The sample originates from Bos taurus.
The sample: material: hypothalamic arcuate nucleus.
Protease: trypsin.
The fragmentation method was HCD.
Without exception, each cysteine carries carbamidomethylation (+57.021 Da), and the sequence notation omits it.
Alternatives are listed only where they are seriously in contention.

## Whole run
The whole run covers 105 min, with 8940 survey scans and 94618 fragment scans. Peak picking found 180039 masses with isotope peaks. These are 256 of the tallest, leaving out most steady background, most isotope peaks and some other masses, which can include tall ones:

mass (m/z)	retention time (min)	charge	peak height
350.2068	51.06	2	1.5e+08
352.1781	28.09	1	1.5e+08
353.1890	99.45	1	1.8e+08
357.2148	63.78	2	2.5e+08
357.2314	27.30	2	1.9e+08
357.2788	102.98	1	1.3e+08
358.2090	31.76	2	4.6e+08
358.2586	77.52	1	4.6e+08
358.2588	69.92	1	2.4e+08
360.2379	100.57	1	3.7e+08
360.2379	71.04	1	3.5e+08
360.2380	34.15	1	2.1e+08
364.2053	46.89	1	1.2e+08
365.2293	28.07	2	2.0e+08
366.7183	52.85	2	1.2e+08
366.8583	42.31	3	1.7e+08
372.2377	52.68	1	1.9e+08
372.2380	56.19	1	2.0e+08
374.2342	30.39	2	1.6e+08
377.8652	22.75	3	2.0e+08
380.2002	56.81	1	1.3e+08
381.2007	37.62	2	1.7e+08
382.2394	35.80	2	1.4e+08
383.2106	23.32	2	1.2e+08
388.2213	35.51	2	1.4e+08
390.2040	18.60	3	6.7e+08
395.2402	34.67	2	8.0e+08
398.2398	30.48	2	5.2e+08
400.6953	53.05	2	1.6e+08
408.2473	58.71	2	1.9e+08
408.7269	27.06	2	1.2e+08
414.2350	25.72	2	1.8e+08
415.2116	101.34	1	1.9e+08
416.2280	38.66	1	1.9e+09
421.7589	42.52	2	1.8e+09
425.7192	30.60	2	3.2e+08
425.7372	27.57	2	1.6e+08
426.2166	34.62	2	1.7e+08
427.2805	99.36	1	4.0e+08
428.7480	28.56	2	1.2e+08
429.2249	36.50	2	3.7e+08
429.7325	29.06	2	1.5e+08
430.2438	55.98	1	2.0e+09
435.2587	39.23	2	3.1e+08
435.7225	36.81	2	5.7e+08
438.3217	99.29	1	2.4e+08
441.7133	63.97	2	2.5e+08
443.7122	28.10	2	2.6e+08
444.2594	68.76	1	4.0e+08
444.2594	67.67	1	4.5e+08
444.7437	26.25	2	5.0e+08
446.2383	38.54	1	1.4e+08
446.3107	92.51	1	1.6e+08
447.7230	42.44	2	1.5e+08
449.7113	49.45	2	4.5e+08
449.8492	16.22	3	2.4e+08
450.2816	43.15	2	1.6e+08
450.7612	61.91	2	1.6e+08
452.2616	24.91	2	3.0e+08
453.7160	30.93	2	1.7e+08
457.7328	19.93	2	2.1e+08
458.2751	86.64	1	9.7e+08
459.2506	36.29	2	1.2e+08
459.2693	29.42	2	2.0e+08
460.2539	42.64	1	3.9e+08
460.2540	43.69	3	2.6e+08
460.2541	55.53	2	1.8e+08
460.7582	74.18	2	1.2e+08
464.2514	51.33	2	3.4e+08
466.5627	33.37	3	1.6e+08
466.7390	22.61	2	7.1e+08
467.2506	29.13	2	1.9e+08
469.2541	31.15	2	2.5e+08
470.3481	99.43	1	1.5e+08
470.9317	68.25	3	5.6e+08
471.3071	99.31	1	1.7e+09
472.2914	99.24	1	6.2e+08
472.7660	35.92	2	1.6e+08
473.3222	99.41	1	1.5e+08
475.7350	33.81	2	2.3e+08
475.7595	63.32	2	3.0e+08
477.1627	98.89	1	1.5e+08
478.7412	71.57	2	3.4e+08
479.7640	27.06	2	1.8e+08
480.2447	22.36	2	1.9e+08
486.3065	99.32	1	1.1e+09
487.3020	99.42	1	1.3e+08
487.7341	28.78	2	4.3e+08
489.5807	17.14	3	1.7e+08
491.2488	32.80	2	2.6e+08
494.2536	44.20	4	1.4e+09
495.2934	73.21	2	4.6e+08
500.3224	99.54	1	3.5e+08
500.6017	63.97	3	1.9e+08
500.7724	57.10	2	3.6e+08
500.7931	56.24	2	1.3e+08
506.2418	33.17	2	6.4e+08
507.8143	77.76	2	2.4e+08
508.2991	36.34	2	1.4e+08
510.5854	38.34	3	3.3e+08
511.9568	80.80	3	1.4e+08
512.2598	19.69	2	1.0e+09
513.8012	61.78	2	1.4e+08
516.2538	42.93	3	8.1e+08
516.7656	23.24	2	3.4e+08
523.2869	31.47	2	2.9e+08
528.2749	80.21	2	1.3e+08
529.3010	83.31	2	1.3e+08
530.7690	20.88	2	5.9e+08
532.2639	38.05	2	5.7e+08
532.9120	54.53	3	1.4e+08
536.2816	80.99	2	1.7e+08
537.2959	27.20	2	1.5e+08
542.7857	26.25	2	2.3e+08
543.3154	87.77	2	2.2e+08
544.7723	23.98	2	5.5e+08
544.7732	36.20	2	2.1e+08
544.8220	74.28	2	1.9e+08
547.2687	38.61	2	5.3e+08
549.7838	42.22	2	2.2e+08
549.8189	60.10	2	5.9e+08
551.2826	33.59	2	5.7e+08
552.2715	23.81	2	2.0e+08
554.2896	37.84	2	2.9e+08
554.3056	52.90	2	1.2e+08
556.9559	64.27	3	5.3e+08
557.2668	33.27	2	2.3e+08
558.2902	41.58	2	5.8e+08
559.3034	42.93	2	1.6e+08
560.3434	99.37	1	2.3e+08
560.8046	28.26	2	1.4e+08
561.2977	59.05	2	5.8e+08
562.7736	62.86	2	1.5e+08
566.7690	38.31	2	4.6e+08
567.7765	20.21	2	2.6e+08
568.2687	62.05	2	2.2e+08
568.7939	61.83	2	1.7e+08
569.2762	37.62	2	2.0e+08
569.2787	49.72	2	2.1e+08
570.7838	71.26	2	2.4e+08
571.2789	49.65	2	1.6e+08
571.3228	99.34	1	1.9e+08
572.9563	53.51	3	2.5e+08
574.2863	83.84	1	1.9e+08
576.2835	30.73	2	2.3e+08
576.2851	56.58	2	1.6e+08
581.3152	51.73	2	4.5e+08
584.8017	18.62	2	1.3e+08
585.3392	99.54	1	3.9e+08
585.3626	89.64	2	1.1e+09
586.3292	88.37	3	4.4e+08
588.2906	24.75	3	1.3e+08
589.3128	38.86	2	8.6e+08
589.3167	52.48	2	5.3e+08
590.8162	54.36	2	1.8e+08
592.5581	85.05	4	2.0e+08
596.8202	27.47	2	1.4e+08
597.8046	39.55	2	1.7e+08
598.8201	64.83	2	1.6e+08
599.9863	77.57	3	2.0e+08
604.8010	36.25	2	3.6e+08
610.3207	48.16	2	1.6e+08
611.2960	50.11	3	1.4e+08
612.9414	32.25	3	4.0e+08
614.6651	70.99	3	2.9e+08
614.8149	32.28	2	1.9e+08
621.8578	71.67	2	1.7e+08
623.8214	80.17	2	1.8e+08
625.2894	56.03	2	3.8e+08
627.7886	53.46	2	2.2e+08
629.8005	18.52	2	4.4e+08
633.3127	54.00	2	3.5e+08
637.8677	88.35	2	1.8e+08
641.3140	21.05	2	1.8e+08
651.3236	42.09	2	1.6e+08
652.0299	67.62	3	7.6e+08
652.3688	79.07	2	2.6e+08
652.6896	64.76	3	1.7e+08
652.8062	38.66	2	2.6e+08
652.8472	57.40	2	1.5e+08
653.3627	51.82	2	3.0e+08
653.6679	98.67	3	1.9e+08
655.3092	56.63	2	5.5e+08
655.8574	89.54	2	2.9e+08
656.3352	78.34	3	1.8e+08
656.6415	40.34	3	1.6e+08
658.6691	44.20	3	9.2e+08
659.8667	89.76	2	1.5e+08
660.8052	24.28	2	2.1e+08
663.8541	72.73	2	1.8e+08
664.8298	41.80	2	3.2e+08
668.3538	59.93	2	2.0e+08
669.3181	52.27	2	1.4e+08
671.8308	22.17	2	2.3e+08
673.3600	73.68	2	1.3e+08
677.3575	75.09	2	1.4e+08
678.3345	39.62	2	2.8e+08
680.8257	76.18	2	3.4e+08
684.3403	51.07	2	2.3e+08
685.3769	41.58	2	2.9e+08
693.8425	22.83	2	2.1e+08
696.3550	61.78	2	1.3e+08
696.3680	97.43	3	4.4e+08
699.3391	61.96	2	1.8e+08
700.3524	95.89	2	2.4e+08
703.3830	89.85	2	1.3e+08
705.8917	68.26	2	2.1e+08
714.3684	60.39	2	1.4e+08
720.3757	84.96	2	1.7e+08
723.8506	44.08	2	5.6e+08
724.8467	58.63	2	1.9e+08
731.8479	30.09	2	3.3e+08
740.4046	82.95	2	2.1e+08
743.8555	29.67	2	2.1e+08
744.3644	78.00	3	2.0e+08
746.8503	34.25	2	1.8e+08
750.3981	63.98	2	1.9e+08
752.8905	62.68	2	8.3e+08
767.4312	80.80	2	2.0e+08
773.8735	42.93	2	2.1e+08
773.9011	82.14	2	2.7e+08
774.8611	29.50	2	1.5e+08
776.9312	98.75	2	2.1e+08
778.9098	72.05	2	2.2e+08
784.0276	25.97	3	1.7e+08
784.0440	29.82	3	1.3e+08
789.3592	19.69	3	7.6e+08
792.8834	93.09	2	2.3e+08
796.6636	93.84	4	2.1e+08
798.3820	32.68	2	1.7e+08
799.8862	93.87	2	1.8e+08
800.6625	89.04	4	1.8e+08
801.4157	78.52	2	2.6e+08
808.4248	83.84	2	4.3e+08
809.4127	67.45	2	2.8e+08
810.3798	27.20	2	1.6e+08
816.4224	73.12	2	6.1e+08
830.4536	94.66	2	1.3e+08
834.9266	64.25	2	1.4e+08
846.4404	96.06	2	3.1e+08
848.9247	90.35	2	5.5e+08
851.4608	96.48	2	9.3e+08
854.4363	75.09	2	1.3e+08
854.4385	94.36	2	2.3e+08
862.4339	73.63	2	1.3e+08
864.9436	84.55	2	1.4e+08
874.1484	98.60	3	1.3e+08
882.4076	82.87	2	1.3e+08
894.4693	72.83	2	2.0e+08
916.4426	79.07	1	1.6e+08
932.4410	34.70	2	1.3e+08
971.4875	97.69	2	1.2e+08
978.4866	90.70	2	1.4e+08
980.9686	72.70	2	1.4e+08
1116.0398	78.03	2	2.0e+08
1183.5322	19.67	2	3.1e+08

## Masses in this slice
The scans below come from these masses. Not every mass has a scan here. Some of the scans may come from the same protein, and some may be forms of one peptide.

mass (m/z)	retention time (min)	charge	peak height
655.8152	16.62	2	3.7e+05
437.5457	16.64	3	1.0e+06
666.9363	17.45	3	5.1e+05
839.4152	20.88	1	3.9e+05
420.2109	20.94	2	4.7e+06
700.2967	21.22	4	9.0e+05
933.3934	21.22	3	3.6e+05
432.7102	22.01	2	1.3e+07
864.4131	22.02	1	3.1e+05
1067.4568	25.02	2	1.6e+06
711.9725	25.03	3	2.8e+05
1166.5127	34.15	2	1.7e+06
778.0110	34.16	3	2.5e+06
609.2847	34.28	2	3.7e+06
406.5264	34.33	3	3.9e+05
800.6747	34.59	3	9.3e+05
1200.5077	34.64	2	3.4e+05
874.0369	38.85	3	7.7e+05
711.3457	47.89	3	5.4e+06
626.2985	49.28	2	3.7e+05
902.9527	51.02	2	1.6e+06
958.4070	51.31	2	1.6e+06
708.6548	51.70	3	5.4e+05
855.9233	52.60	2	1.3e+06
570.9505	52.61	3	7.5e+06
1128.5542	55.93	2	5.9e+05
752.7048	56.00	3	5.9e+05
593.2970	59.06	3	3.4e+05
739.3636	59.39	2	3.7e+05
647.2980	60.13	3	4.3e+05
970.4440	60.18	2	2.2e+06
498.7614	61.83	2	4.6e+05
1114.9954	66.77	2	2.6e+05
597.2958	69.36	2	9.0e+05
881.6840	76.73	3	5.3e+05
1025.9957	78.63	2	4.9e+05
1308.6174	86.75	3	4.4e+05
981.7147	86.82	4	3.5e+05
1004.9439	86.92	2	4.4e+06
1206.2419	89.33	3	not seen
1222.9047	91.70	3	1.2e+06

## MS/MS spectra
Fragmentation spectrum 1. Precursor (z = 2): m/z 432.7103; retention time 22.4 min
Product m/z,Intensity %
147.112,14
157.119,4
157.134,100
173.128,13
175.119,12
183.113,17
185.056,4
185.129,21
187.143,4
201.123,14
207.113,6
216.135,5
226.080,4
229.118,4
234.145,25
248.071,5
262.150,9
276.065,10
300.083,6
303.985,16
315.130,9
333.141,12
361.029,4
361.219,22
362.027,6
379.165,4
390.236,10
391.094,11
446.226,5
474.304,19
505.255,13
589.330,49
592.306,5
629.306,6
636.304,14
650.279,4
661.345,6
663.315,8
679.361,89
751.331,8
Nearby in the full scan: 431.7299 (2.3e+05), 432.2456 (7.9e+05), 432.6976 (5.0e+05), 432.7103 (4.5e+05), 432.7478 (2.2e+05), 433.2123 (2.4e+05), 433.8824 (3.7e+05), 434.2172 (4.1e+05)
Fragment assignments: 147.112 (y1 +K); 234.145 (y2 +S); 390.236 (y4 +GV); 505.255 (y5 +D); 636.304 (y6 +M); 229.118 (b2 +EV); 216.135 (y2-H2O); 201.123 (a2)
What it could be:
  EVMDGVSK (confident)
Likely also present: DCDIVSR, 2+, precursor 432.70. Ions: 175.119 (y1); 262.150 (y2); 276.065 (b2); 361.219 (y3); 391.094 (b3); 474.304 (y4); 589.330 (y5)

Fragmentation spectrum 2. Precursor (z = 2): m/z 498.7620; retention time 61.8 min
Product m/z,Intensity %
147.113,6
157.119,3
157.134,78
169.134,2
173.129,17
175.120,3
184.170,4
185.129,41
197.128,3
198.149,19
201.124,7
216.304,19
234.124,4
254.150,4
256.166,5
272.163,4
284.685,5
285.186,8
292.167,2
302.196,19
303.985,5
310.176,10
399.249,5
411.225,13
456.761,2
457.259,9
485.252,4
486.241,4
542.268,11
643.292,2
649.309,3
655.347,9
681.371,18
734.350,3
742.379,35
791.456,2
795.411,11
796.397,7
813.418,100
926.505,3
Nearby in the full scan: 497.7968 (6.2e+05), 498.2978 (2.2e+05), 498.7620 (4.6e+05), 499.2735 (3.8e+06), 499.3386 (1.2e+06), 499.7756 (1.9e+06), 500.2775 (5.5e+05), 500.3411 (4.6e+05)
Fragment assignments: 175.120 (y1 +R); 485.252 (y3 +FY); 681.371 (y5 +PV); 796.397 (y6 +D); 201.124 (b2 +SL); 173.129 (a2)
What it could be:
  SLDPVFYR (fairly confident)

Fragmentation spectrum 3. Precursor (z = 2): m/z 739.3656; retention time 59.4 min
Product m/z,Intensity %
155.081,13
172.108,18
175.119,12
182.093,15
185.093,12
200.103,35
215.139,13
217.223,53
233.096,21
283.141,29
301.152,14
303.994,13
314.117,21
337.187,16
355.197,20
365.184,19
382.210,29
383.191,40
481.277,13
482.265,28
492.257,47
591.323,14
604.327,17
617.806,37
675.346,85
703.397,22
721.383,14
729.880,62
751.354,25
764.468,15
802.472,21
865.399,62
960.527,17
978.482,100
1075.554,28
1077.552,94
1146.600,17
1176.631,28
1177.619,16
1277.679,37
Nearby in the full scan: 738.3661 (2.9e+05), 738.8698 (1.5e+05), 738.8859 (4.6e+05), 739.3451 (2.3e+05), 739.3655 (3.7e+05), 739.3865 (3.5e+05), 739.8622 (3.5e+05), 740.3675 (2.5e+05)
Fragment assignments: 604.327 (y5); 703.397 (y6 +V); 802.472 (y7 +V); 960.527 (y9 +SA); 1075.554 (y10 +N[Deamidated]); 1146.600 (y11 +A); 314.117 (b3-H2O); 233.096 (a2)
What it could be:
  EMAAN[Deamidated]SAVVQDITK (fairly confident)

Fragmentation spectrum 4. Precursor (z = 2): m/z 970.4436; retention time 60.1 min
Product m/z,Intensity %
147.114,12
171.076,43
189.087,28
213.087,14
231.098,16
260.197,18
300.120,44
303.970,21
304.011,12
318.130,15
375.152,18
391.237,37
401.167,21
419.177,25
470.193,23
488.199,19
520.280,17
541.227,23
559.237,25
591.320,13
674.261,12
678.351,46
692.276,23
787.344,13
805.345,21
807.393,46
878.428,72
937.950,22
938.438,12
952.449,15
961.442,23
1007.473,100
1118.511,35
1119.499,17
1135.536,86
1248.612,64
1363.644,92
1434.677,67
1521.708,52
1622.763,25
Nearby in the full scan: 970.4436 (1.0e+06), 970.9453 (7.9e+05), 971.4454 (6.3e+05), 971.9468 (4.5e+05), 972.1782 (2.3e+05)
Fragment assignments: 147.114 (y1 +K); 260.197 (y2 +L); 391.237 (y3 +M); 520.280 (y4 +E); 591.320 (y5 +A); 678.351 (y6 +S); 807.393 (y7 +E); 878.428 (y8 +A); 1007.473 (y9 +E); 1135.536 (y10 +Q); 1248.612 (y11 +L); 1363.644 (y12 +D); 1434.677 (y13 +A); 1521.708 (y14 +S); 1622.763 (y15 +T); 189.087 (b2 +ST); 318.130 (b3 +E); 419.177 (b4 +T); 692.276 (b7 +SAD); 1118.511 (y10-NH3); 171.076 (b2-H2O); 300.120 (b3-H2O); 401.167 (b4-H2O); 488.199 (b5-H2O); 559.237 (b6-H2O); 674.261 (b7-H2O); 787.344 (b8-H2O); 961.442 (prec-H2O++); 213.087 (internal-TE-H2O); 231.098 (internal-TE); 375.152 (internal-TSAD)
What it could be:
  STETSADLQEAESAEMLK (confident)

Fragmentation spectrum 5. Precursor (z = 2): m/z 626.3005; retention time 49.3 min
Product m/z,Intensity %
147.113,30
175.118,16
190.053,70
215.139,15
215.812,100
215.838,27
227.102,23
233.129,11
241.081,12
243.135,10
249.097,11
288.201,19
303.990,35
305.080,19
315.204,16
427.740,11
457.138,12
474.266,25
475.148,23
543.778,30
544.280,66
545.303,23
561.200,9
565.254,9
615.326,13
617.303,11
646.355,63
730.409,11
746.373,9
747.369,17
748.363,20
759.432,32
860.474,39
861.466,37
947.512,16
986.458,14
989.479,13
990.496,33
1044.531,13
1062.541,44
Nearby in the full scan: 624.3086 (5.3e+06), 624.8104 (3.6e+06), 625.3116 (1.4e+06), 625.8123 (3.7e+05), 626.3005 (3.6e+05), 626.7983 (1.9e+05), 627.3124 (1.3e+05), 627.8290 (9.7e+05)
Fragment assignments: 175.118 (y1 +R); 288.201 (y2 +I); 474.266 (y4 +GE); 545.303 (y5 +A); 646.355 (y6 +T); 759.432 (y7 +L); 860.474 (y8 +T); 947.512 (y9 +S); 1062.541 (y10 +D); 190.053 (b1 +[Acetyl]-M[Oxidation]); 305.080 (b2 +D); 1044.531 (y10-H2O); 241.081 (b2-CH4SO); 475.148 (b4-H2O); 215.139 (internal-TL); 243.135 (internal-EI)
What it could be:
  [Acetyl]-M[Oxidation]DSTLTAGEIR (confident)

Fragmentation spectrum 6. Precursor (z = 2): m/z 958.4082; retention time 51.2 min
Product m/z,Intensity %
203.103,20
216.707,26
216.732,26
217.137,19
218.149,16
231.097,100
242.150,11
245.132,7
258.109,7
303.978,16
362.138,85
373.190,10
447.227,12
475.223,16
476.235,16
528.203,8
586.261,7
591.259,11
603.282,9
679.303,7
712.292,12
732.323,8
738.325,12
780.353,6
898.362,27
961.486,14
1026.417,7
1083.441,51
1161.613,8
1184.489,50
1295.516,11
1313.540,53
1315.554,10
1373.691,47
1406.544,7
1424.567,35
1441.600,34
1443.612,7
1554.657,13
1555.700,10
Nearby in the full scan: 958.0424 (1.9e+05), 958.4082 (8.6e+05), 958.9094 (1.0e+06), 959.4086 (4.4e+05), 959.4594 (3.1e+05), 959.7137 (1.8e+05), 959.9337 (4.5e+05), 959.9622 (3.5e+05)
Fragment assignments: 218.149 (y2 +AK); 476.235 (y4 +EE); 591.259 (y5 +D); 738.325 (y6 +F); 898.362 (y7 +C); 1026.417 (y8 +Q); 1083.441 (y9 +G); 1184.489 (y10 +T); 1313.540 (y11 +E); 1441.600 (y12 +Q); 1554.657 (y13 +I); 231.097 (b2 +TE); 362.138 (b3 +M); 475.223 (b4 +I); 603.282 (b5 +Q); 732.323 (b6 +E); 1295.516 (y11-H2O); 1424.567 (y12-NH3); 712.292 (y12-H2O++); 586.261 (b5-NH3); 203.103 (a2); 447.227 (a4); 217.137 (internal-MI-CO); 242.150 (internal-IQ); 245.132 (internal-MI); 258.109 (internal-QE); 373.190 (internal-MIQ)
What it could be:
  TEMIQETGQCFDEEAK (confident)

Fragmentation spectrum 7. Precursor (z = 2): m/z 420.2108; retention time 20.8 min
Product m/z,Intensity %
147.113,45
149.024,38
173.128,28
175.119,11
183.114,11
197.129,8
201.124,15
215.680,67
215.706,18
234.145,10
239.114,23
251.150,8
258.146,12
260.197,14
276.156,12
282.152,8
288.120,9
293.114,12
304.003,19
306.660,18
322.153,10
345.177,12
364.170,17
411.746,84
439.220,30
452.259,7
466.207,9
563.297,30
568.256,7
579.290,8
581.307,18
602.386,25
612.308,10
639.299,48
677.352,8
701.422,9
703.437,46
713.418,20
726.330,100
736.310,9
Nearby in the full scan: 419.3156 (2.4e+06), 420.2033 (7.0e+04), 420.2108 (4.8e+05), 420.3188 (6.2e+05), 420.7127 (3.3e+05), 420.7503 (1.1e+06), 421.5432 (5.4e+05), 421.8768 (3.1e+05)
Fragment assignments: 147.113 (y1 +K); 276.156 (y2 +E); 439.220 (y3 +Y); 568.256 (y4 +E); 639.299 (y5 +A); 726.330 (y6 +S); 201.124 (b2 +LS); 258.146 (y2-H2O); 183.114 (b2-H2O); 173.128 (a2); 288.120 (internal-SAE)
What it could be:
  LSAEYEK (confident)

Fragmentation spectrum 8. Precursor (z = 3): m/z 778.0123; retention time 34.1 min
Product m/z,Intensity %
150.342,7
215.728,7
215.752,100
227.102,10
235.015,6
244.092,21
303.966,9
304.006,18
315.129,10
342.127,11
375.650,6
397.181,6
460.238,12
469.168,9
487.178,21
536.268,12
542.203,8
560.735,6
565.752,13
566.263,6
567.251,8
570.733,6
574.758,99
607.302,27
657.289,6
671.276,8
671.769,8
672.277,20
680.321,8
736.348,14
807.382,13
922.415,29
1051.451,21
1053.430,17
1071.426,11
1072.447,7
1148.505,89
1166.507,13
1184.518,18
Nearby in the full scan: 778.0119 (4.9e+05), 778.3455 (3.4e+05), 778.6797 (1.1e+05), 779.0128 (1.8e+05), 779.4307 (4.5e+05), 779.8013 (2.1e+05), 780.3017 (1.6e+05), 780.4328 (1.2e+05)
Fragment assignments: 536.268 (y6); 607.302 (y7 +A); 736.348 (y8 +E); 807.382 (y9 +A); 922.415 (y10 +D); 1051.451 (y11 +E); 1148.505 (y12 +P); 574.758 (y12++); 244.092 (b3 +GDA); 315.129 (b4 +A); 487.178 (b6 +GD); 1071.426 (b12); 1184.518 (b13 +I); 565.752 (y12-H2O++); 469.168 (b6-H2O); 1053.430 (b12-H2O); 1166.507 (b13-H2O); 227.102 (internal-PE); 342.127 (internal-PED); 397.181 (internal-PGNQ)
What it could be:
  GDAAGDPGNQTSIPEDAEASGGSTK (fairly confident)

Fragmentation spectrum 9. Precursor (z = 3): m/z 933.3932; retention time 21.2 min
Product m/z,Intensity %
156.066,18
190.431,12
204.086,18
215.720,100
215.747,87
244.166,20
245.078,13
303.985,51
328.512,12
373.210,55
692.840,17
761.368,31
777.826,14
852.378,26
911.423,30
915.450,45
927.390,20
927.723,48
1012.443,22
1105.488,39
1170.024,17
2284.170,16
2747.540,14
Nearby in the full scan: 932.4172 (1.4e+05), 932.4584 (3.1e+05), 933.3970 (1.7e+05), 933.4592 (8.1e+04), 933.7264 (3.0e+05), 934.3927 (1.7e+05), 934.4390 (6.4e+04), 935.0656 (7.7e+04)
Fragment assignments: 244.166 (y2 +PK); 692.840 (y13++); 761.368 (y14++ +H); 911.423 (y18++); 1012.443 (y20++ +SD); 1105.488 (y22++ +GE); 245.078 (b2 +DE); 927.390 (prec-H2O+++); 927.723 (prec-NH3+++)
What it could be:
  DESEGAGESDGAGDHPEPSRETGDATPK (fairly confident)

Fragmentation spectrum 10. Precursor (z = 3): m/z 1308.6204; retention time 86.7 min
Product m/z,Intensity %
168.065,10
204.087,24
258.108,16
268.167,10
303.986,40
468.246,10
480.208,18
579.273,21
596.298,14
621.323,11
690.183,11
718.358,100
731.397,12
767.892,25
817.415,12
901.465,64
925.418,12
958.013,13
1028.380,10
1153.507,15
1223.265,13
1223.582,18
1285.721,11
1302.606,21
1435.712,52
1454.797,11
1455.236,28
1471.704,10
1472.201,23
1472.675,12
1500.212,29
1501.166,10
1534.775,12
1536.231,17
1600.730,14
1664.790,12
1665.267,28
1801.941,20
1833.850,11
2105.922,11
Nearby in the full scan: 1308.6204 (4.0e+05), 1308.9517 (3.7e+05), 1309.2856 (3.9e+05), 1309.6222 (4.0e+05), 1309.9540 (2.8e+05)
Fragment assignments: 731.397 (y6); 1435.712 (y12); 718.358 (y12++); 1534.775 (y13 +V); 767.892 (y13++); 817.415 (y14++ +V); 1801.941 (y16 +PA); 901.465 (y16++); 958.013 (y17++ +I); 1471.704 (y27++); 1500.212 (y28++ +G); 1664.790 (y31++ +EEA); 1833.850 (y35++); 258.108 (b2 +QE); 596.298 (b6); 925.418 (b9 +EEA); 480.208 (b5-NH3); 579.273 (b6-NH3); 1302.606 (prec-H2O+++); 268.167 (internal-PAV); 468.246 (internal-PAAVE); 1472.201 (y27++ M+1)
What it could be:
  QEPAAVEEAGPAEANEDDADIPAVVPLSEYDAVEREK (fairly confident)

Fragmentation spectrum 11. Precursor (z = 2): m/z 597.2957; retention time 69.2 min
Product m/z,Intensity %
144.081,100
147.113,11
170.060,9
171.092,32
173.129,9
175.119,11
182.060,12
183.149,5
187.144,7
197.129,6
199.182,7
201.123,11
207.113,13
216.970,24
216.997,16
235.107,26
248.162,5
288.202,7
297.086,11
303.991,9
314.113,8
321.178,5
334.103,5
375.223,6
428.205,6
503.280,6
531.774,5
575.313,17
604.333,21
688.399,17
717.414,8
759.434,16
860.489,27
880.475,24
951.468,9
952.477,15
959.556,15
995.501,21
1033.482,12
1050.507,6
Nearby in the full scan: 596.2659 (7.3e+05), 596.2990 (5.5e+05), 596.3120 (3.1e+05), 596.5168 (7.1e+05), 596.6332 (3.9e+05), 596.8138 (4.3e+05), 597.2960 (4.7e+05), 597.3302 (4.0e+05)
Against scan 5, this peptide measures about 58.01 Da lighter. Recurring here: scan 5's y1, y2, y7 and y8.
Fragment assignments: 175.119 (y1 +R); 288.202 (y2 +I); 759.434 (y7); 860.489 (y8 +T); 531.774 (y10++ +DS); 334.103 (b3 +MDS)
What it could be:
  MDSTLTAGEIR (fairly confident)

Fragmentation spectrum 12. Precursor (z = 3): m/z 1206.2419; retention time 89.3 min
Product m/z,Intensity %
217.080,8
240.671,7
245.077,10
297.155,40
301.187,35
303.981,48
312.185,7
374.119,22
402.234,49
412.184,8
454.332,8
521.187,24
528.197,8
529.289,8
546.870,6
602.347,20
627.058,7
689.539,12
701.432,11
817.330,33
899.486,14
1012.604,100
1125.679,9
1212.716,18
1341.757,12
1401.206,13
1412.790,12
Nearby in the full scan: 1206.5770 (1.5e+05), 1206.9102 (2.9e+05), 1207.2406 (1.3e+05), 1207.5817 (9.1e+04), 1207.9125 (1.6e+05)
Fragment assignments: 301.187 (y3 +PGK); 402.234 (y4 +T); 602.347 (y6 +SI); 1012.604 (y10); 1125.679 (y11 +I); 1212.716 (y12 +S); 1341.757 (y13 +E); 1412.790 (y14 +A); 245.077 (b2 +DE); 374.119 (b3 +E); 521.187 (b4 +F); 817.330 (b7 +PAQ); 217.080 (a2); 297.155 (internal-PAQ); 412.184 (internal-QPGE)
What it could be:
  DEEFPAQPGEEDVASTGTESQAESIPTIVSITPGK (fairly confident)

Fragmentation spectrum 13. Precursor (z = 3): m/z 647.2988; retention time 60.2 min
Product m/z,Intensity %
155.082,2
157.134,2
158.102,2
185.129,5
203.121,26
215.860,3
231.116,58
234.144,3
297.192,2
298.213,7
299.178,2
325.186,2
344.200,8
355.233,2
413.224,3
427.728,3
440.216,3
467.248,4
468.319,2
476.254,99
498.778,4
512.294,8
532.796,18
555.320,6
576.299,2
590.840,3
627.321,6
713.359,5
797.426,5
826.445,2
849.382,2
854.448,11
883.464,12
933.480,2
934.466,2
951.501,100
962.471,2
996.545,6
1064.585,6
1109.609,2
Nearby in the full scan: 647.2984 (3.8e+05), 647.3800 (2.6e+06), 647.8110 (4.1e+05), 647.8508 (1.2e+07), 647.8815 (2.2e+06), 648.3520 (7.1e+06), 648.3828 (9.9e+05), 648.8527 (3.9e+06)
Fragment assignments: none
What it could be:
  STETSADLQEAESAEMLK (tentative)

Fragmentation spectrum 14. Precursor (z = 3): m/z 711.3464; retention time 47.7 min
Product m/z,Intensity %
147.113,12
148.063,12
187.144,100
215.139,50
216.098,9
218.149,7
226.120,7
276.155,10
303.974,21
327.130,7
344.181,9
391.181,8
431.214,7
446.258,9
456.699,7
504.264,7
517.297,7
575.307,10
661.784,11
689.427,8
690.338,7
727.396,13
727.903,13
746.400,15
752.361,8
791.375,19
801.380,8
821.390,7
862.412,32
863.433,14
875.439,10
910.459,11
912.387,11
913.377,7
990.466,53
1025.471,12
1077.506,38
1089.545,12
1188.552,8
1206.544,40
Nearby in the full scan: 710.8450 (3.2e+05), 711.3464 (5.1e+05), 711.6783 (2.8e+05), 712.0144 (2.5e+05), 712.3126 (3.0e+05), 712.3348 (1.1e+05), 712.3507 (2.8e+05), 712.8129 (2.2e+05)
Fragment assignments: 147.113 (y1 +K); 218.149 (y2 +A); 446.258 (y4 +VE); 517.297 (y5 +A); 746.400 (y7 +TQ); 875.439 (y8 +E); 990.466 (y9 +D); 1089.545 (y10 +V); 821.390 (y15-NH3++); 752.361 (b7-H2O); 912.387 (b8-H2O); 913.377 (b8-NH3); 456.699 (b8-H2O++); 1025.471 (b9-H2O)
What it could be:
  EESKPQACLVDETQAVEAK (fairly confident)
Likely also present: TIESQATDALDEK, 2+, precursor 710.84. Ions: 215.139 (b2); 276.155 (y2); 344.181 (b3); 391.181 (y3); 431.214 (b4); 504.264 (y4); 791.375 (y7); 862.412 (y8); 1077.506 (y10); 1206.544 (y11)

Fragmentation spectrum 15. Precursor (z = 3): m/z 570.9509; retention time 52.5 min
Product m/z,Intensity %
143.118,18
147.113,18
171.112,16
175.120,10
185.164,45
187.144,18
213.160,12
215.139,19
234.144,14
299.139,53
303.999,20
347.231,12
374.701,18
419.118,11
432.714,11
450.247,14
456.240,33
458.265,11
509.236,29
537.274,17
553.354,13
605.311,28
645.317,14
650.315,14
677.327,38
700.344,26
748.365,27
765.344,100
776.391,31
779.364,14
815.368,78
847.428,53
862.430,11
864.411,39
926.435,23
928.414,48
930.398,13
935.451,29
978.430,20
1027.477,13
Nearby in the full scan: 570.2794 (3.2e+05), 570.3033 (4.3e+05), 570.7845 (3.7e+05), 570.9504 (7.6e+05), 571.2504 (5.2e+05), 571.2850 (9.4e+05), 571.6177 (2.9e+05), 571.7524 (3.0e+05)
Fragment assignments: 147.113 (y1 +K); 234.144 (y2 +S); 347.231 (y3 +L); 605.311 (y5 +EE); 765.344 (y6 +C); 864.411 (y7 +V); 432.714 (y7++); 935.451 (y8 +A); 509.236 (b4); 677.327 (b6 +PA); 776.391 (b7 +V); 847.428 (b8 +A); 458.265 (y4-H2O); 215.139 (a2); 143.118 (internal-AV-CO); 171.112 (internal-AV)
What it could be:
  LEHEPAVAVCEELSK (confident)
Likely also present: YYDYSGAFR, 2+, precursor 571.25. Ions: 175.120 (y1); 450.247 (y4); 537.274 (y5); 700.344 (y6); 815.368 (y7); 978.430 (y8)

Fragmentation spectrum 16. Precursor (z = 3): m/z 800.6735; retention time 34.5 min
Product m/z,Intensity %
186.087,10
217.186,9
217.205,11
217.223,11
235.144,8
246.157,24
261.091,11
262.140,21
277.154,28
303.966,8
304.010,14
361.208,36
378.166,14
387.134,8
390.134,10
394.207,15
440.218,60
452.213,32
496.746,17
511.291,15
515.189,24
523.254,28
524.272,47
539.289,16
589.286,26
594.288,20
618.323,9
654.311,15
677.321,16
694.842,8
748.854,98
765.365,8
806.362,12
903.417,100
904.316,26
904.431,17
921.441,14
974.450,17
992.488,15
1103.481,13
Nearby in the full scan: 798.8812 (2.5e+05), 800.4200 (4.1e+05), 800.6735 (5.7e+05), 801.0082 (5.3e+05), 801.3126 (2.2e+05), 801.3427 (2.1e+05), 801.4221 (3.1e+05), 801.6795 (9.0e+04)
Fragment assignments: 246.157 (y2 +AR); 677.321 (y6); 806.362 (y7 +E); 903.417 (y8 +P); 452.213 (y8++); 974.450 (y9 +A); 1103.481 (y10 +E); 748.854 (y14++); 261.091 (b2 +ME); 390.134 (b3 +E); 904.316 (b7); 387.134 (internal-EPC); 394.207 (internal-QPPA); 515.189 (internal-PCEQ); 523.254 (internal-PPAQE); 594.288 (internal-PPAQEA)
What it could be:
  MEEPCEQPPAQEAPESTQDAR (fairly confident)

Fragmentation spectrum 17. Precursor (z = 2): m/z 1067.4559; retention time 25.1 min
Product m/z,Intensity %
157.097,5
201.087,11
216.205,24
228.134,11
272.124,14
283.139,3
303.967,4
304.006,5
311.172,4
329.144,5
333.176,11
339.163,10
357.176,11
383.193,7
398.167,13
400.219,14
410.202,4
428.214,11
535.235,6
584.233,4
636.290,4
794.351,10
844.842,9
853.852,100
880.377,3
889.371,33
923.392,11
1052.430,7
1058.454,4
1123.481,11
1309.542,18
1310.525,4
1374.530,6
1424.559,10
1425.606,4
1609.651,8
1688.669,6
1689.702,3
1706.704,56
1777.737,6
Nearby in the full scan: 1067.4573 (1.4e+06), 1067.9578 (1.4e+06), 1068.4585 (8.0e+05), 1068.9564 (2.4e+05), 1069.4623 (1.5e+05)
Fragment assignments: 333.176 (y3 +GEK); 535.235 (y5 +SD); 636.290 (y6 +T); 794.351 (y8 +GT); 923.392 (y9 +E); 1052.430 (y10 +E); 1123.481 (y11 +A); 1309.542 (y13 +GE); 1424.559 (y14 +D); 1609.651 (y16 +GQ); 1706.704 (y17 +P); 853.852 (y17++); 1777.737 (y18 +A); 889.371 (y18++); 157.097 (b2 +GV); 228.134 (b3 +A); 357.176 (b4 +E); 428.214 (b5 +A); 1688.669 (y17-H2O); 844.842 (y17-H2O++); 339.163 (b4-H2O); 410.202 (b5-H2O); 400.219 (a5); 1058.454 (prec-H2O++); 201.087 (internal-AE); 272.124 (internal-AEA); 283.139 (internal-PGQ); 398.167 (internal-PGQD); 584.233 (internal-PGQDGE)
What it could be:
  GVAEAPGQDGEAEEGTTSDGEK (confident)

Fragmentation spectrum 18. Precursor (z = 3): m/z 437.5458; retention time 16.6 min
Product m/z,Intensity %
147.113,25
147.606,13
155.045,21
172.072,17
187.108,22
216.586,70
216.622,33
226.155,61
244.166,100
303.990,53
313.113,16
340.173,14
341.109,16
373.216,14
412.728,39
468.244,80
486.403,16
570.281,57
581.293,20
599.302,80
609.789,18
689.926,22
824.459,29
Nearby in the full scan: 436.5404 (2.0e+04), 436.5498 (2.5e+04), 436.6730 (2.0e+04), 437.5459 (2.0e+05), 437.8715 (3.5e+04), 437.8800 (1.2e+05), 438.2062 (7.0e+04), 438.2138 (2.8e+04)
Fragment assignments: 147.113 (y1 +K); 244.166 (y2 +P); 187.108 (y3++ +E); 599.302 (y5 +PE); 824.459 (y7 +PK); 412.728 (y7++); 570.281 (y10++ +GEE); 172.072 (b2 +GN); 226.155 (y2-H2O); 581.293 (y5-H2O); 468.244 (y8-H2O++); 155.045 (b2-NH3); 341.109 (b4-NH3)
What it could be:
  GNGEEPKPEEPK (confident)

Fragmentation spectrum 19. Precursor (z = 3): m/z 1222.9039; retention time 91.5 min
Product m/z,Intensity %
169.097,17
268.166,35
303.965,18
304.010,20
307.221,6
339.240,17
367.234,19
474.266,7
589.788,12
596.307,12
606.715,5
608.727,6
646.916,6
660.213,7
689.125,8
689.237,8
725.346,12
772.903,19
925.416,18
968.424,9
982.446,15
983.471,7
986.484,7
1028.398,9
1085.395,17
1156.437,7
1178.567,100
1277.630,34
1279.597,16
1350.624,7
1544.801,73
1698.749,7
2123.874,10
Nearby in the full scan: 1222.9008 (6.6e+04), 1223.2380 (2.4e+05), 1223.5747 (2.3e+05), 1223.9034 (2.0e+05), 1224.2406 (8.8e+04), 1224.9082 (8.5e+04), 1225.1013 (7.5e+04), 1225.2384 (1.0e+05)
Compared with scan 10, this peptide measures about 257.15 Da lighter. The peaks in common include that scan's b6 and b9. Shifted by that mass, divided by the ion's charge: scan 10's y12 to 1178.567 (y10 here), y12++ to 589.788 (y10++ here), y13 to 1277.630 (y11 here), y16 to 1544.801 (y14 here), y16++ to 772.903 (y14++ here).
Fragment assignments: 474.266 (y4); 968.424 (y8); 1178.567 (y10 +PL); 589.788 (y10++); 1277.630 (y11 +V); 1544.801 (y14 +PAV); 772.903 (y14++); 596.307 (b6); 725.346 (b7 +E); 925.416 (b9 +EA); 982.446 (b10 +G); 1279.597 (b13 +PAE); 1350.624 (b14 +A); 169.097 (internal-PA); 268.166 (internal-PAV); 367.234 (internal-PAVV)
What it could be:
  QEPAAVEEAGPAEANEDDADIPAVVPLSEYDAVER (fairly confident)

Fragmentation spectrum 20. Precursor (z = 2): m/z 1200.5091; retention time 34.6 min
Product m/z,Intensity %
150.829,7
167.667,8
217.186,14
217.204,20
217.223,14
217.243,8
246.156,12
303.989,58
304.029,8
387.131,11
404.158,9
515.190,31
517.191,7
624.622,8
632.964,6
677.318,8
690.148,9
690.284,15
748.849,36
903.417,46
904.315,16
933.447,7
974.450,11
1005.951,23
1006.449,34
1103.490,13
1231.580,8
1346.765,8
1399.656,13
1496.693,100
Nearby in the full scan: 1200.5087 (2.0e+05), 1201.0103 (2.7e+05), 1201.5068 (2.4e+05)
The same neutral mass as scan 16, in a different charge state and at about the same time. Recurring here: that scan's b7, y2, y6, y8, y9, y10 and y14++.
Fragment assignments: 246.156 (y2 +AR); 677.318 (y6); 903.417 (y8 +PE); 974.450 (y9 +A); 1103.490 (y10 +E); 1399.656 (y13 +PAQ); 1496.693 (y14 +P); 748.849 (y14++); 1005.951 (y18++); 904.315 (b7); 387.131 (internal-EPC); 515.190 (internal-PCEQ); 1006.449 (y18++ M+1)
What it could be:
  MEEPCEQPPAQEAPESTQDAR (fairly confident)

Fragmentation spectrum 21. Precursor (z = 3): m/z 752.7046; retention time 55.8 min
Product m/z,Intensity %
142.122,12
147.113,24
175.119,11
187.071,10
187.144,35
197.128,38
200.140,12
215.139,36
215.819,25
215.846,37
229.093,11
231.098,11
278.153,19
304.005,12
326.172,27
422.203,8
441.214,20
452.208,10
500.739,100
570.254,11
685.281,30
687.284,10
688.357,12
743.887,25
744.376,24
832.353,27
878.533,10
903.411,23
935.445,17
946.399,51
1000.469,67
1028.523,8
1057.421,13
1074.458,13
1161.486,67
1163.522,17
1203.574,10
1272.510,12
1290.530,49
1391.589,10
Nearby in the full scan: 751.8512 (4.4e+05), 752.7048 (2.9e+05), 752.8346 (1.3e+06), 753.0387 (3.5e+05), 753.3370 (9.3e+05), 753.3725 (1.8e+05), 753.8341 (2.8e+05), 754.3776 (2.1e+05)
Fragment assignments: 175.119 (y1 +R); 903.411 (y9); 452.208 (y9++); 1000.469 (y10 +P); 500.739 (y10++); 1028.523 (b11); 326.172 (internal-EVP)
What it could be:
  VVAEATAESLGEVPPGTDSAEAR (tentative)
Likely also present: LTESQNFDEYMK, 2+, precursor 752.84. Ions: 147.113 (y1); 215.139 (b2); 278.153 (y2); 441.214 (y3); 685.281 (y5); 832.353 (y6); 946.399 (y7); 1074.458 (y8); 1161.486 (y9); 1290.530 (y10)

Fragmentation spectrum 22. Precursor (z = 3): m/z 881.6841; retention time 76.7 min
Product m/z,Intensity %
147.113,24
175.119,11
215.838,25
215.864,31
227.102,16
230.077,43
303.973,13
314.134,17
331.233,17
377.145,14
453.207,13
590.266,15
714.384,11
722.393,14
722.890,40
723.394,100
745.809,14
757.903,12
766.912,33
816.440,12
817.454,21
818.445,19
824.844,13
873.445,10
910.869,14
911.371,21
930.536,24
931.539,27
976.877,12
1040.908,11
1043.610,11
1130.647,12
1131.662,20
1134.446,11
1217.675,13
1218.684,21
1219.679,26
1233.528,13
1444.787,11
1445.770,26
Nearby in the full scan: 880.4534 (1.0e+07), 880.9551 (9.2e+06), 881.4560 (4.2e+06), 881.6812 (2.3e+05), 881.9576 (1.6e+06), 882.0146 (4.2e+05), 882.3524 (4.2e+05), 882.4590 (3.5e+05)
Fragment assignments: 175.119 (y1 +R); 453.207 (y3 +YD); 590.266 (y4 +H); 1233.528 (y10); 745.809 (y12++ +PC); 824.844 (y14++ +TG); 910.869 (y16++ +GD); 1040.908 (y18++ +EM); 230.077 (b2 +DN); 377.145 (b3 +F); 911.371 (y16++ M+1)
What it could be:
  DNFWEMGDTGPCGPCSEIHYDR (fairly confident)

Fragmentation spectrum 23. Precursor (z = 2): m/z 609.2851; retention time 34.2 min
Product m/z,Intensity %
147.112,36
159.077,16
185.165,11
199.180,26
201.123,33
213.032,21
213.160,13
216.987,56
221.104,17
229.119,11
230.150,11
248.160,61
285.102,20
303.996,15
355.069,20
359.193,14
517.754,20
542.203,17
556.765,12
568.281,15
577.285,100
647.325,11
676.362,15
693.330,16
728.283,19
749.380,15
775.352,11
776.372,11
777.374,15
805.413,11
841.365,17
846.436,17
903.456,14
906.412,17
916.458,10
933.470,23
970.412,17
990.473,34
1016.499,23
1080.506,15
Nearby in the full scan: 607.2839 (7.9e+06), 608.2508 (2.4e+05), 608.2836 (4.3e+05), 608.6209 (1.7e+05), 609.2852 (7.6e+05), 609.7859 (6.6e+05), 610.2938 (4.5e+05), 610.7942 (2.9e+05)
Fragment assignments: 147.112 (y1 +K); 248.160 (y2 +T); 676.362 (y5 +WLE); 805.413 (y6 +E); 933.470 (y7 +Q); 1080.506 (y8 +M[Oxidation]); 285.102 (b2 +HM[Oxidation]); 542.203 (b4 +QE); 728.283 (b5 +W); 841.365 (b6 +L); 970.412 (b7 +E); 230.150 (y2-H2O); 359.193 (y3-H2O); 1016.499 (y8-CH4SO); 221.104 (b2-CH4SO); 906.412 (b7-CH4SO); 577.285 (prec-CH4SO++)
What it could be:
  HM[Oxidation]QEWLETK (confident)

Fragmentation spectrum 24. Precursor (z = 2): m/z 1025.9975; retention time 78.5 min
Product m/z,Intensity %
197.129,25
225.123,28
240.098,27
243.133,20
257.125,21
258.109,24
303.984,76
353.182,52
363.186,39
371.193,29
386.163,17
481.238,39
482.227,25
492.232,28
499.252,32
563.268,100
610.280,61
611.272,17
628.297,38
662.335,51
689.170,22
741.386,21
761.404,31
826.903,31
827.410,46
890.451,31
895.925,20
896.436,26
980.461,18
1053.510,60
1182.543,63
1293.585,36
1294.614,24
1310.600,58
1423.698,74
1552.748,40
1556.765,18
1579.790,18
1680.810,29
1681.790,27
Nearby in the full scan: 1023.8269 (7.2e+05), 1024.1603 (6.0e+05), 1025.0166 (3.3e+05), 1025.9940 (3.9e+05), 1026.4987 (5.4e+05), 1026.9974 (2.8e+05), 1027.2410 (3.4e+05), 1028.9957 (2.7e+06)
Fragment assignments: 363.186 (y3 +SEK); 492.232 (y4 +E); 563.268 (y5 +A); 662.335 (y6 +V); 761.404 (y7 +V); 890.451 (y8 +E); 1053.510 (y9 +Y); 1182.543 (y10 +E); 1310.600 (y11 +Q); 1423.698 (y12 +L); 1552.748 (y13 +E); 1680.810 (y14 +Q); 243.133 (b2 +EL); 371.193 (b3 +Q); 499.252 (b4 +Q); 628.297 (b5 +E); 741.386 (b6 +L); 1293.585 (y11-NH3); 895.925 (y15-H2O++); 225.123 (b2-H2O); 353.182 (b3-H2O); 481.238 (b4-H2O); 482.227 (b4-NH3); 610.280 (b5-H2O); 611.272 (b5-NH3); 980.461 (b8-H2O); 240.098 (internal-QE-H2O); 257.125 (internal-QQ); 258.109 (internal-QE)
What it could be:
  ELQQELQEYEVVAESEK (confident)

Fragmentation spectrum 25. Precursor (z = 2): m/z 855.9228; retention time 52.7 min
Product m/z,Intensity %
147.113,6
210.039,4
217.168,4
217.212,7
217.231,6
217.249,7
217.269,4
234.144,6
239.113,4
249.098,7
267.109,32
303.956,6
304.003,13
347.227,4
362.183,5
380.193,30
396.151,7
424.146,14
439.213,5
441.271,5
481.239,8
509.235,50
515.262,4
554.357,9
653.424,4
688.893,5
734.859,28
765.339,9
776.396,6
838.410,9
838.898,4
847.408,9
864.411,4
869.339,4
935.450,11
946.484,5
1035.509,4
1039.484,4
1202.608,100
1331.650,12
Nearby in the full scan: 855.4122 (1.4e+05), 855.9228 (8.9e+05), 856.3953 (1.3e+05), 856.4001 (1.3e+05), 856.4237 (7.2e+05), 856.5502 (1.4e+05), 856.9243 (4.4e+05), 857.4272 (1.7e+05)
The same neutral mass as scan 15, at another charge and at about the same time. Shared peaks include that scan's b4, b7, y1, y2, y3, y6, y7 and y8.
Fragment assignments: 147.113 (y1 +K); 234.144 (y2 +S); 347.227 (y3 +L); 765.339 (y6 +CEE); 864.411 (y7 +V); 935.450 (y8 +A); 1202.608 (y11 +PAV); 1331.650 (y12 +E); 734.859 (y13++ +H); 380.193 (b3 +LEH); 509.235 (b4 +E); 776.396 (b7 +PAV); 362.183 (b3-H2O); 481.239 (a4); 847.408 (prec-NH3++); 239.113 (internal-EH-CO); 249.098 (internal-EH-H2O); 267.109 (internal-EH); 396.151 (internal-EHE)
What it could be:
  LEHEPAVAVCEELSK (confident)

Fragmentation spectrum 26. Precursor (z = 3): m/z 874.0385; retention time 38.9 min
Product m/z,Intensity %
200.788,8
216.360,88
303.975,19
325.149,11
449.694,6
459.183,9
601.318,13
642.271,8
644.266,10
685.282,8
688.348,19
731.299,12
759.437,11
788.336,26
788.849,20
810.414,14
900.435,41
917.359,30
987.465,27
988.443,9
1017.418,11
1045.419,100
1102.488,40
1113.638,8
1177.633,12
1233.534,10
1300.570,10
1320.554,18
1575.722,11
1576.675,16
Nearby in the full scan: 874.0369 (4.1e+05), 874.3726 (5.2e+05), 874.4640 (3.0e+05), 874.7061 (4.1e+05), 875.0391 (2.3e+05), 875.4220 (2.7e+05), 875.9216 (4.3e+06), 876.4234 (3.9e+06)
Fragment assignments: 601.318 (y5); 688.348 (y6 +S); 900.435 (y8 +PD); 987.465 (y9 +S); 1102.488 (y10 +D); 1233.534 (y11 +M); 1320.554 (y12 +S); 788.336 (y15++ +PSA); 644.266 (b6); 731.299 (b7 +S); 917.359 (b9 +GE); 459.183 (b9++); 1045.419 (b10 +Q); 642.271 (b13-NH3++); 685.282 (b14-H2O++); 1017.418 (a10)
What it could be:
  RGGDEESGEQPSASMDSPDSPDELK (fairly confident)

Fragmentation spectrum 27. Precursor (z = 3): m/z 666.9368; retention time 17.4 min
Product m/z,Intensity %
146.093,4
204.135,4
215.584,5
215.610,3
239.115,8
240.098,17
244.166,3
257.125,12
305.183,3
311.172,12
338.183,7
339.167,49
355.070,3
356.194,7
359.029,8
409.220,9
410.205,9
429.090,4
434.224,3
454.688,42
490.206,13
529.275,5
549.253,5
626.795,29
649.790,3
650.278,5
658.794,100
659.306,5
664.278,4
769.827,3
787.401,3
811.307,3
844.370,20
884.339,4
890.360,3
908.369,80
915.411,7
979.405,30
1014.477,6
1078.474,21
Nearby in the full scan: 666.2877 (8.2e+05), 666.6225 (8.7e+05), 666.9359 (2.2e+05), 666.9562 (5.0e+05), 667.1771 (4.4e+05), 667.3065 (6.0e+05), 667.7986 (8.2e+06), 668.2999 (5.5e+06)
Fragment assignments: 769.827 (y16++)
What it could be:
  DESEGAGESDGAGDHPEPSR (tentative)
Likely also present: QQVAPM[Oxidation]DDETGK, 2+, precursor 667.80. Ions: 204.135 (y2); 257.125 (b2); 305.183 (y3); 356.194 (b3); 434.224 (y4); 549.253 (y5); 664.278 (y6); 908.369 (y8); 979.405 (y9); 1078.474 (y10)

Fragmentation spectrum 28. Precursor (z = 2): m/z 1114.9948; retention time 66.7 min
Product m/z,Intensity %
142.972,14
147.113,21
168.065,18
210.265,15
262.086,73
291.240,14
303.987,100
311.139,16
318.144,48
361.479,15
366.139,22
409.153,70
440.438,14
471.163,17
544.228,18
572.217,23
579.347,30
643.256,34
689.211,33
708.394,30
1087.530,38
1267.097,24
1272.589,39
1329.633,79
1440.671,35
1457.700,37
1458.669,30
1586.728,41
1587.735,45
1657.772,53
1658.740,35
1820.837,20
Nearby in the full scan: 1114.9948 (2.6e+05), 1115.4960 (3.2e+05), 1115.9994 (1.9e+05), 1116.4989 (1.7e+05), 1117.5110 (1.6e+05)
Fragment assignments: 147.113 (y1 +K); 579.347 (y5); 708.394 (y6 +E); 1087.530 (y9 +TYD); 1329.633 (y12 +GGQ); 1457.700 (y13 +Q); 1586.728 (y14 +E); 1657.772 (y15 +A); 1820.837 (y16 +Y); 262.086 (b2 +TC); 409.153 (b3 +F); 572.217 (b4 +Y); 643.256 (b5 +A); 1440.671 (y13-NH3); 311.139 (internal-FY); 1587.735 (y14 M+1)
What it could be:
  TCFYAEQGGQTYDEGYLVK (confident)

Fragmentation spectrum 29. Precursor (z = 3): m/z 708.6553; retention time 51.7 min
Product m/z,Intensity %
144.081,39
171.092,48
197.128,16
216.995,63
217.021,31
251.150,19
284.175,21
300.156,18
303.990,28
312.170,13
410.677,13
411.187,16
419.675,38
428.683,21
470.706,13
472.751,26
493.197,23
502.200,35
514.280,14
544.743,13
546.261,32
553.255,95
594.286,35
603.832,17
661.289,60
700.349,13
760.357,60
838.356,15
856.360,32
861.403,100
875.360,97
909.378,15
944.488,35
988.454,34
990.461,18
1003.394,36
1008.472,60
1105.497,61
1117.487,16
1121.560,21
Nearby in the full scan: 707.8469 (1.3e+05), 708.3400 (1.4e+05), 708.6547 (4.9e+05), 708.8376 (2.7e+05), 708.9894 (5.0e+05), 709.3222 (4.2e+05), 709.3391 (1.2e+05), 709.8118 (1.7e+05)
Fragment assignments: 546.261 (y5); 661.289 (y6 +D); 760.357 (y7 +V); 861.403 (y8 +T); 1008.472 (y9 +F); 1121.560 (y10 +L); 856.360 (b8); 428.683 (b8++); 1003.394 (b9 +M[Oxidation]); 502.200 (b9++); 990.461 (y9-H2O); 838.356 (b8-H2O); 419.675 (b8-H2O++); 493.197 (b9-H2O++)
What it could be:
  M[Oxidation]HSPQTSAM[Oxidation]LFTVDNEAGR (fairly confident)

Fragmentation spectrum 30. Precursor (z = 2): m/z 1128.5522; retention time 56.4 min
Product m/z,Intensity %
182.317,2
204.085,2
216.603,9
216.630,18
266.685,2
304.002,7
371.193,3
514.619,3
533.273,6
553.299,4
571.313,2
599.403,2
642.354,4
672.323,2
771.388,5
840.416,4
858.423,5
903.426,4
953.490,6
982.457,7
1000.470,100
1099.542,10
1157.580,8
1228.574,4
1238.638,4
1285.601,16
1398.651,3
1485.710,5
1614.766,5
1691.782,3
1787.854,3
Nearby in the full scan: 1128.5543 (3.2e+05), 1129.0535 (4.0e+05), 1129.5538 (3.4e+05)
Fragment assignments: 533.273 (y5); 903.426 (y9); 1000.470 (y10 +P); 1099.542 (y11 +V); 1228.574 (y12 +E); 1285.601 (y13 +G); 1485.710 (y15 +SL); 1614.766 (y16 +E); 571.313 (b6); 642.354 (b7 +A); 771.388 (b8 +E); 858.423 (b9 +S); 1157.580 (b12 +LGE); 982.457 (y10-H2O); 553.299 (b6-H2O); 840.416 (b9-H2O); 953.490 (b10-H2O); 1238.638 (b13-H2O); 371.193 (internal-VAEA)
What it could be:
  VVAEATAESLGEVPPGTDSAEAR (fairly confident)

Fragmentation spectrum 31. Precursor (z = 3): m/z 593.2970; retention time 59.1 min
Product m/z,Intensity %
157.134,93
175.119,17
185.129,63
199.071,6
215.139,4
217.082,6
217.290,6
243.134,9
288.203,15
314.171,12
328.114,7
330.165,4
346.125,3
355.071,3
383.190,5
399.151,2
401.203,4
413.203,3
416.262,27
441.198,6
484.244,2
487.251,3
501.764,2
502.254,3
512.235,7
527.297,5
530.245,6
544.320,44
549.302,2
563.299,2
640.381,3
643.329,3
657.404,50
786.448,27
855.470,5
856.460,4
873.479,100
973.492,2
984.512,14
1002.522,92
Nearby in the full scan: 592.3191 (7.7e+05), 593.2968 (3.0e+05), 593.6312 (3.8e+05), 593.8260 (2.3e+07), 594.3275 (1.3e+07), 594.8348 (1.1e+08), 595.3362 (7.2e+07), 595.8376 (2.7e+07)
Fragment assignments: 175.119 (y1 +R); 288.203 (y2 +L); 416.262 (y3 +Q); 544.320 (y4 +Q); 657.404 (y5 +L); 243.134 (b2 +EL); 527.297 (y4-NH3); 640.381 (y5-NH3); 215.139 (a2)
What it could be:
  ELCFDDELVLQQLR (fairly confident)

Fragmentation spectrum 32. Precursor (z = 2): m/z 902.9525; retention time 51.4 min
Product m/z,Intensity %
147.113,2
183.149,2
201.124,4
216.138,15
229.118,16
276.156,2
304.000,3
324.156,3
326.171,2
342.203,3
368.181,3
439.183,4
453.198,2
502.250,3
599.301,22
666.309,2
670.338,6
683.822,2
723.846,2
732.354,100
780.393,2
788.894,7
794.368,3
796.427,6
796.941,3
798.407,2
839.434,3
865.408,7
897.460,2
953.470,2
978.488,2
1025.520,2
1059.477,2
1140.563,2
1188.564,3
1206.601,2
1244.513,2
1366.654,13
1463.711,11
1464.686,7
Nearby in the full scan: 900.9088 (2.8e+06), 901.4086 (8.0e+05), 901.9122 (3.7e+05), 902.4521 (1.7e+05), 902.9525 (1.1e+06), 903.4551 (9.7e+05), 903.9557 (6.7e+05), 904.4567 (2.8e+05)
Fragment assignments: 147.113 (y1 +K); 276.156 (y2 +E); 502.250 (y4 +PE); 599.301 (y5 +P); 670.338 (y6 +A); 798.407 (y7 +Q); 897.460 (y8 +V); 1025.520 (y9 +Q); 1140.563 (y10 +D); 1366.654 (y12 +PE); 683.822 (y12++); 1463.711 (y13 +P); 732.354 (y13++); 788.894 (y14++ +L); 229.118 (b2 +VE); 342.203 (b3 +L); 780.393 (b7); 1206.601 (b11); 723.846 (y13-NH3++); 201.124 (a2); 324.156 (internal-PPE); 439.183 (internal-PPED); 453.198 (internal-PPEE); 666.309 (internal-PPEDQV)
What it could be:
  VELPPEDQVQAPPEEK (confident)

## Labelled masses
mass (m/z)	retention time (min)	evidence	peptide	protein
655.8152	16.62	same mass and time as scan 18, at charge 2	GNGEEPKPEEPK	AKAP12
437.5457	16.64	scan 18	GNGEEPKPEEPK	AKAP12
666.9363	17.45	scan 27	DESEGAGESDGAGDHPEPSR (uncertain)	AKAP12, if the peptide is right
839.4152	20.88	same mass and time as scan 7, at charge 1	LSAEYEK	AKAP12
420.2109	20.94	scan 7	LSAEYEK	AKAP12
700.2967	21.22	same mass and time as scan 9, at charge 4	DESEGAGESDGAGDHPEPSRETGDATPK	AKAP12
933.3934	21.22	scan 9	DESEGAGESDGAGDHPEPSRETGDATPK	AKAP12
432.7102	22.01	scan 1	EVMDGVSK	AKAP12
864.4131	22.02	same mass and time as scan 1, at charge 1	EVMDGVSK	AKAP12
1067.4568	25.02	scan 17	GVAEAPGQDGEAEEGTTSDGEK	AKAP12
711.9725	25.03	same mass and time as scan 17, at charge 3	GVAEAPGQDGEAEEGTTSDGEK	AKAP12
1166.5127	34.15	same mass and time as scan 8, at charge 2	GDAAGDPGNQTSIPEDAEASGGSTK	AKAP12
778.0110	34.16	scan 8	GDAAGDPGNQTSIPEDAEASGGSTK	AKAP12
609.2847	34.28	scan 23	HM[Oxidation]QEWLETK	ACYP1
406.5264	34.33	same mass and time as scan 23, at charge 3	HM[Oxidation]QEWLETK	ACYP1
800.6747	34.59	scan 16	MEEPCEQPPAQEAPESTQDAR	AKAP12
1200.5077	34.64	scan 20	MEEPCEQPPAQEAPESTQDAR	AKAP12
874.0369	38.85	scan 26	RGGDEESGEQPSASMDSPDSPDELK	AKAP12
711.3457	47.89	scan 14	EESKPQACLVDETQAVEAK	AKAP12
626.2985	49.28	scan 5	[Acetyl]-M[Oxidation]DSTLTAGEIR	AARS1
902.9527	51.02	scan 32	VELPPEDQVQAPPEEK	AKAP12
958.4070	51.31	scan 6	TEMIQETGQCFDEEAK	AKAP12
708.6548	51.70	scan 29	M[Oxidation]HSPQTSAM[Oxidation]LFTVDNEAGR	AARS1
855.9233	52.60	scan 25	LEHEPAVAVCEELSK	AKAP12
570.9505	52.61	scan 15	LEHEPAVAVCEELSK	AKAP12
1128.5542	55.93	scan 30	VVAEATAESLGEVPPGTDSAEAR	AKAP12
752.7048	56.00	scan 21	VVAEATAESLGEVPPGTDSAEAR (uncertain)	AKAP12, if the peptide is right
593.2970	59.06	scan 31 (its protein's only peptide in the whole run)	ELCFDDELVLQQLR	MYO9B (rests on one peptide)
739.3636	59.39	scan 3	EMAAN[Deamidated]SAVVQDITK	AKAP12
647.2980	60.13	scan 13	STETSADLQEAESAEMLK (uncertain)	AKAP12, if the peptide is right
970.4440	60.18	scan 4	STETSADLQEAESAEMLK	AKAP12
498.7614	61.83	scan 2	SLDPVFYR	PCDHGC3
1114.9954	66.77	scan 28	TCFYAEQGGQTYDEGYLVK	AARS1
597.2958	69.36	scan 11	MDSTLTAGEIR	AARS1
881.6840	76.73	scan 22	DNFWEMGDTGPCGPCSEIHYDR	AARS1
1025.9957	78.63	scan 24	ELQQELQEYEVVAESEK	SYAP1
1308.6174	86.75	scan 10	QEPAAVEEAGPAEANEDDADIPAVVPLSEYDAVEREK	AKAP12
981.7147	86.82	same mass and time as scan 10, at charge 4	QEPAAVEEAGPAEANEDDADIPAVVPLSEYDAVEREK	AKAP12
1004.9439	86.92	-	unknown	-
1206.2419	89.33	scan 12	DEEFPAQPGEEDVASTGTESQAESIPTIVSITPGK	AKAP12
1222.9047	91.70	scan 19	QEPAAVEEAGPAEANEDDADIPAVVPLSEYDAVER	AKAP12

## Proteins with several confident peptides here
- Scans 1, 3, 4, 6, 7, 8, 9, 10, 12, 14, 15, 16, 17, 18, 19, 20, 25, 26, 30 and 32: 18 peptides of A-kinase anchoring protein 12 (AKAP12, A0A3Q1MSB2). These scans cover residues 109-122, 190-217, 330-373, 420-437, 510-534, 555-576, 634-645, 798-834, 1055-1062, 1078-1100, 1226-1241, 1320-1334, 1422-1456, 1555-1573 and 1664-1688 of its 1740 residues. Scans 13, 21 and 27 may belong here too.
- Scans 5, 11, 22, 28 and 29: 4 peptides of Alanine--tRNA ligase (AARS1, A0AAA9T5V4). These scans cover residues 1-11, 240-261, 599-617 and 947-965 of its 1035 residues.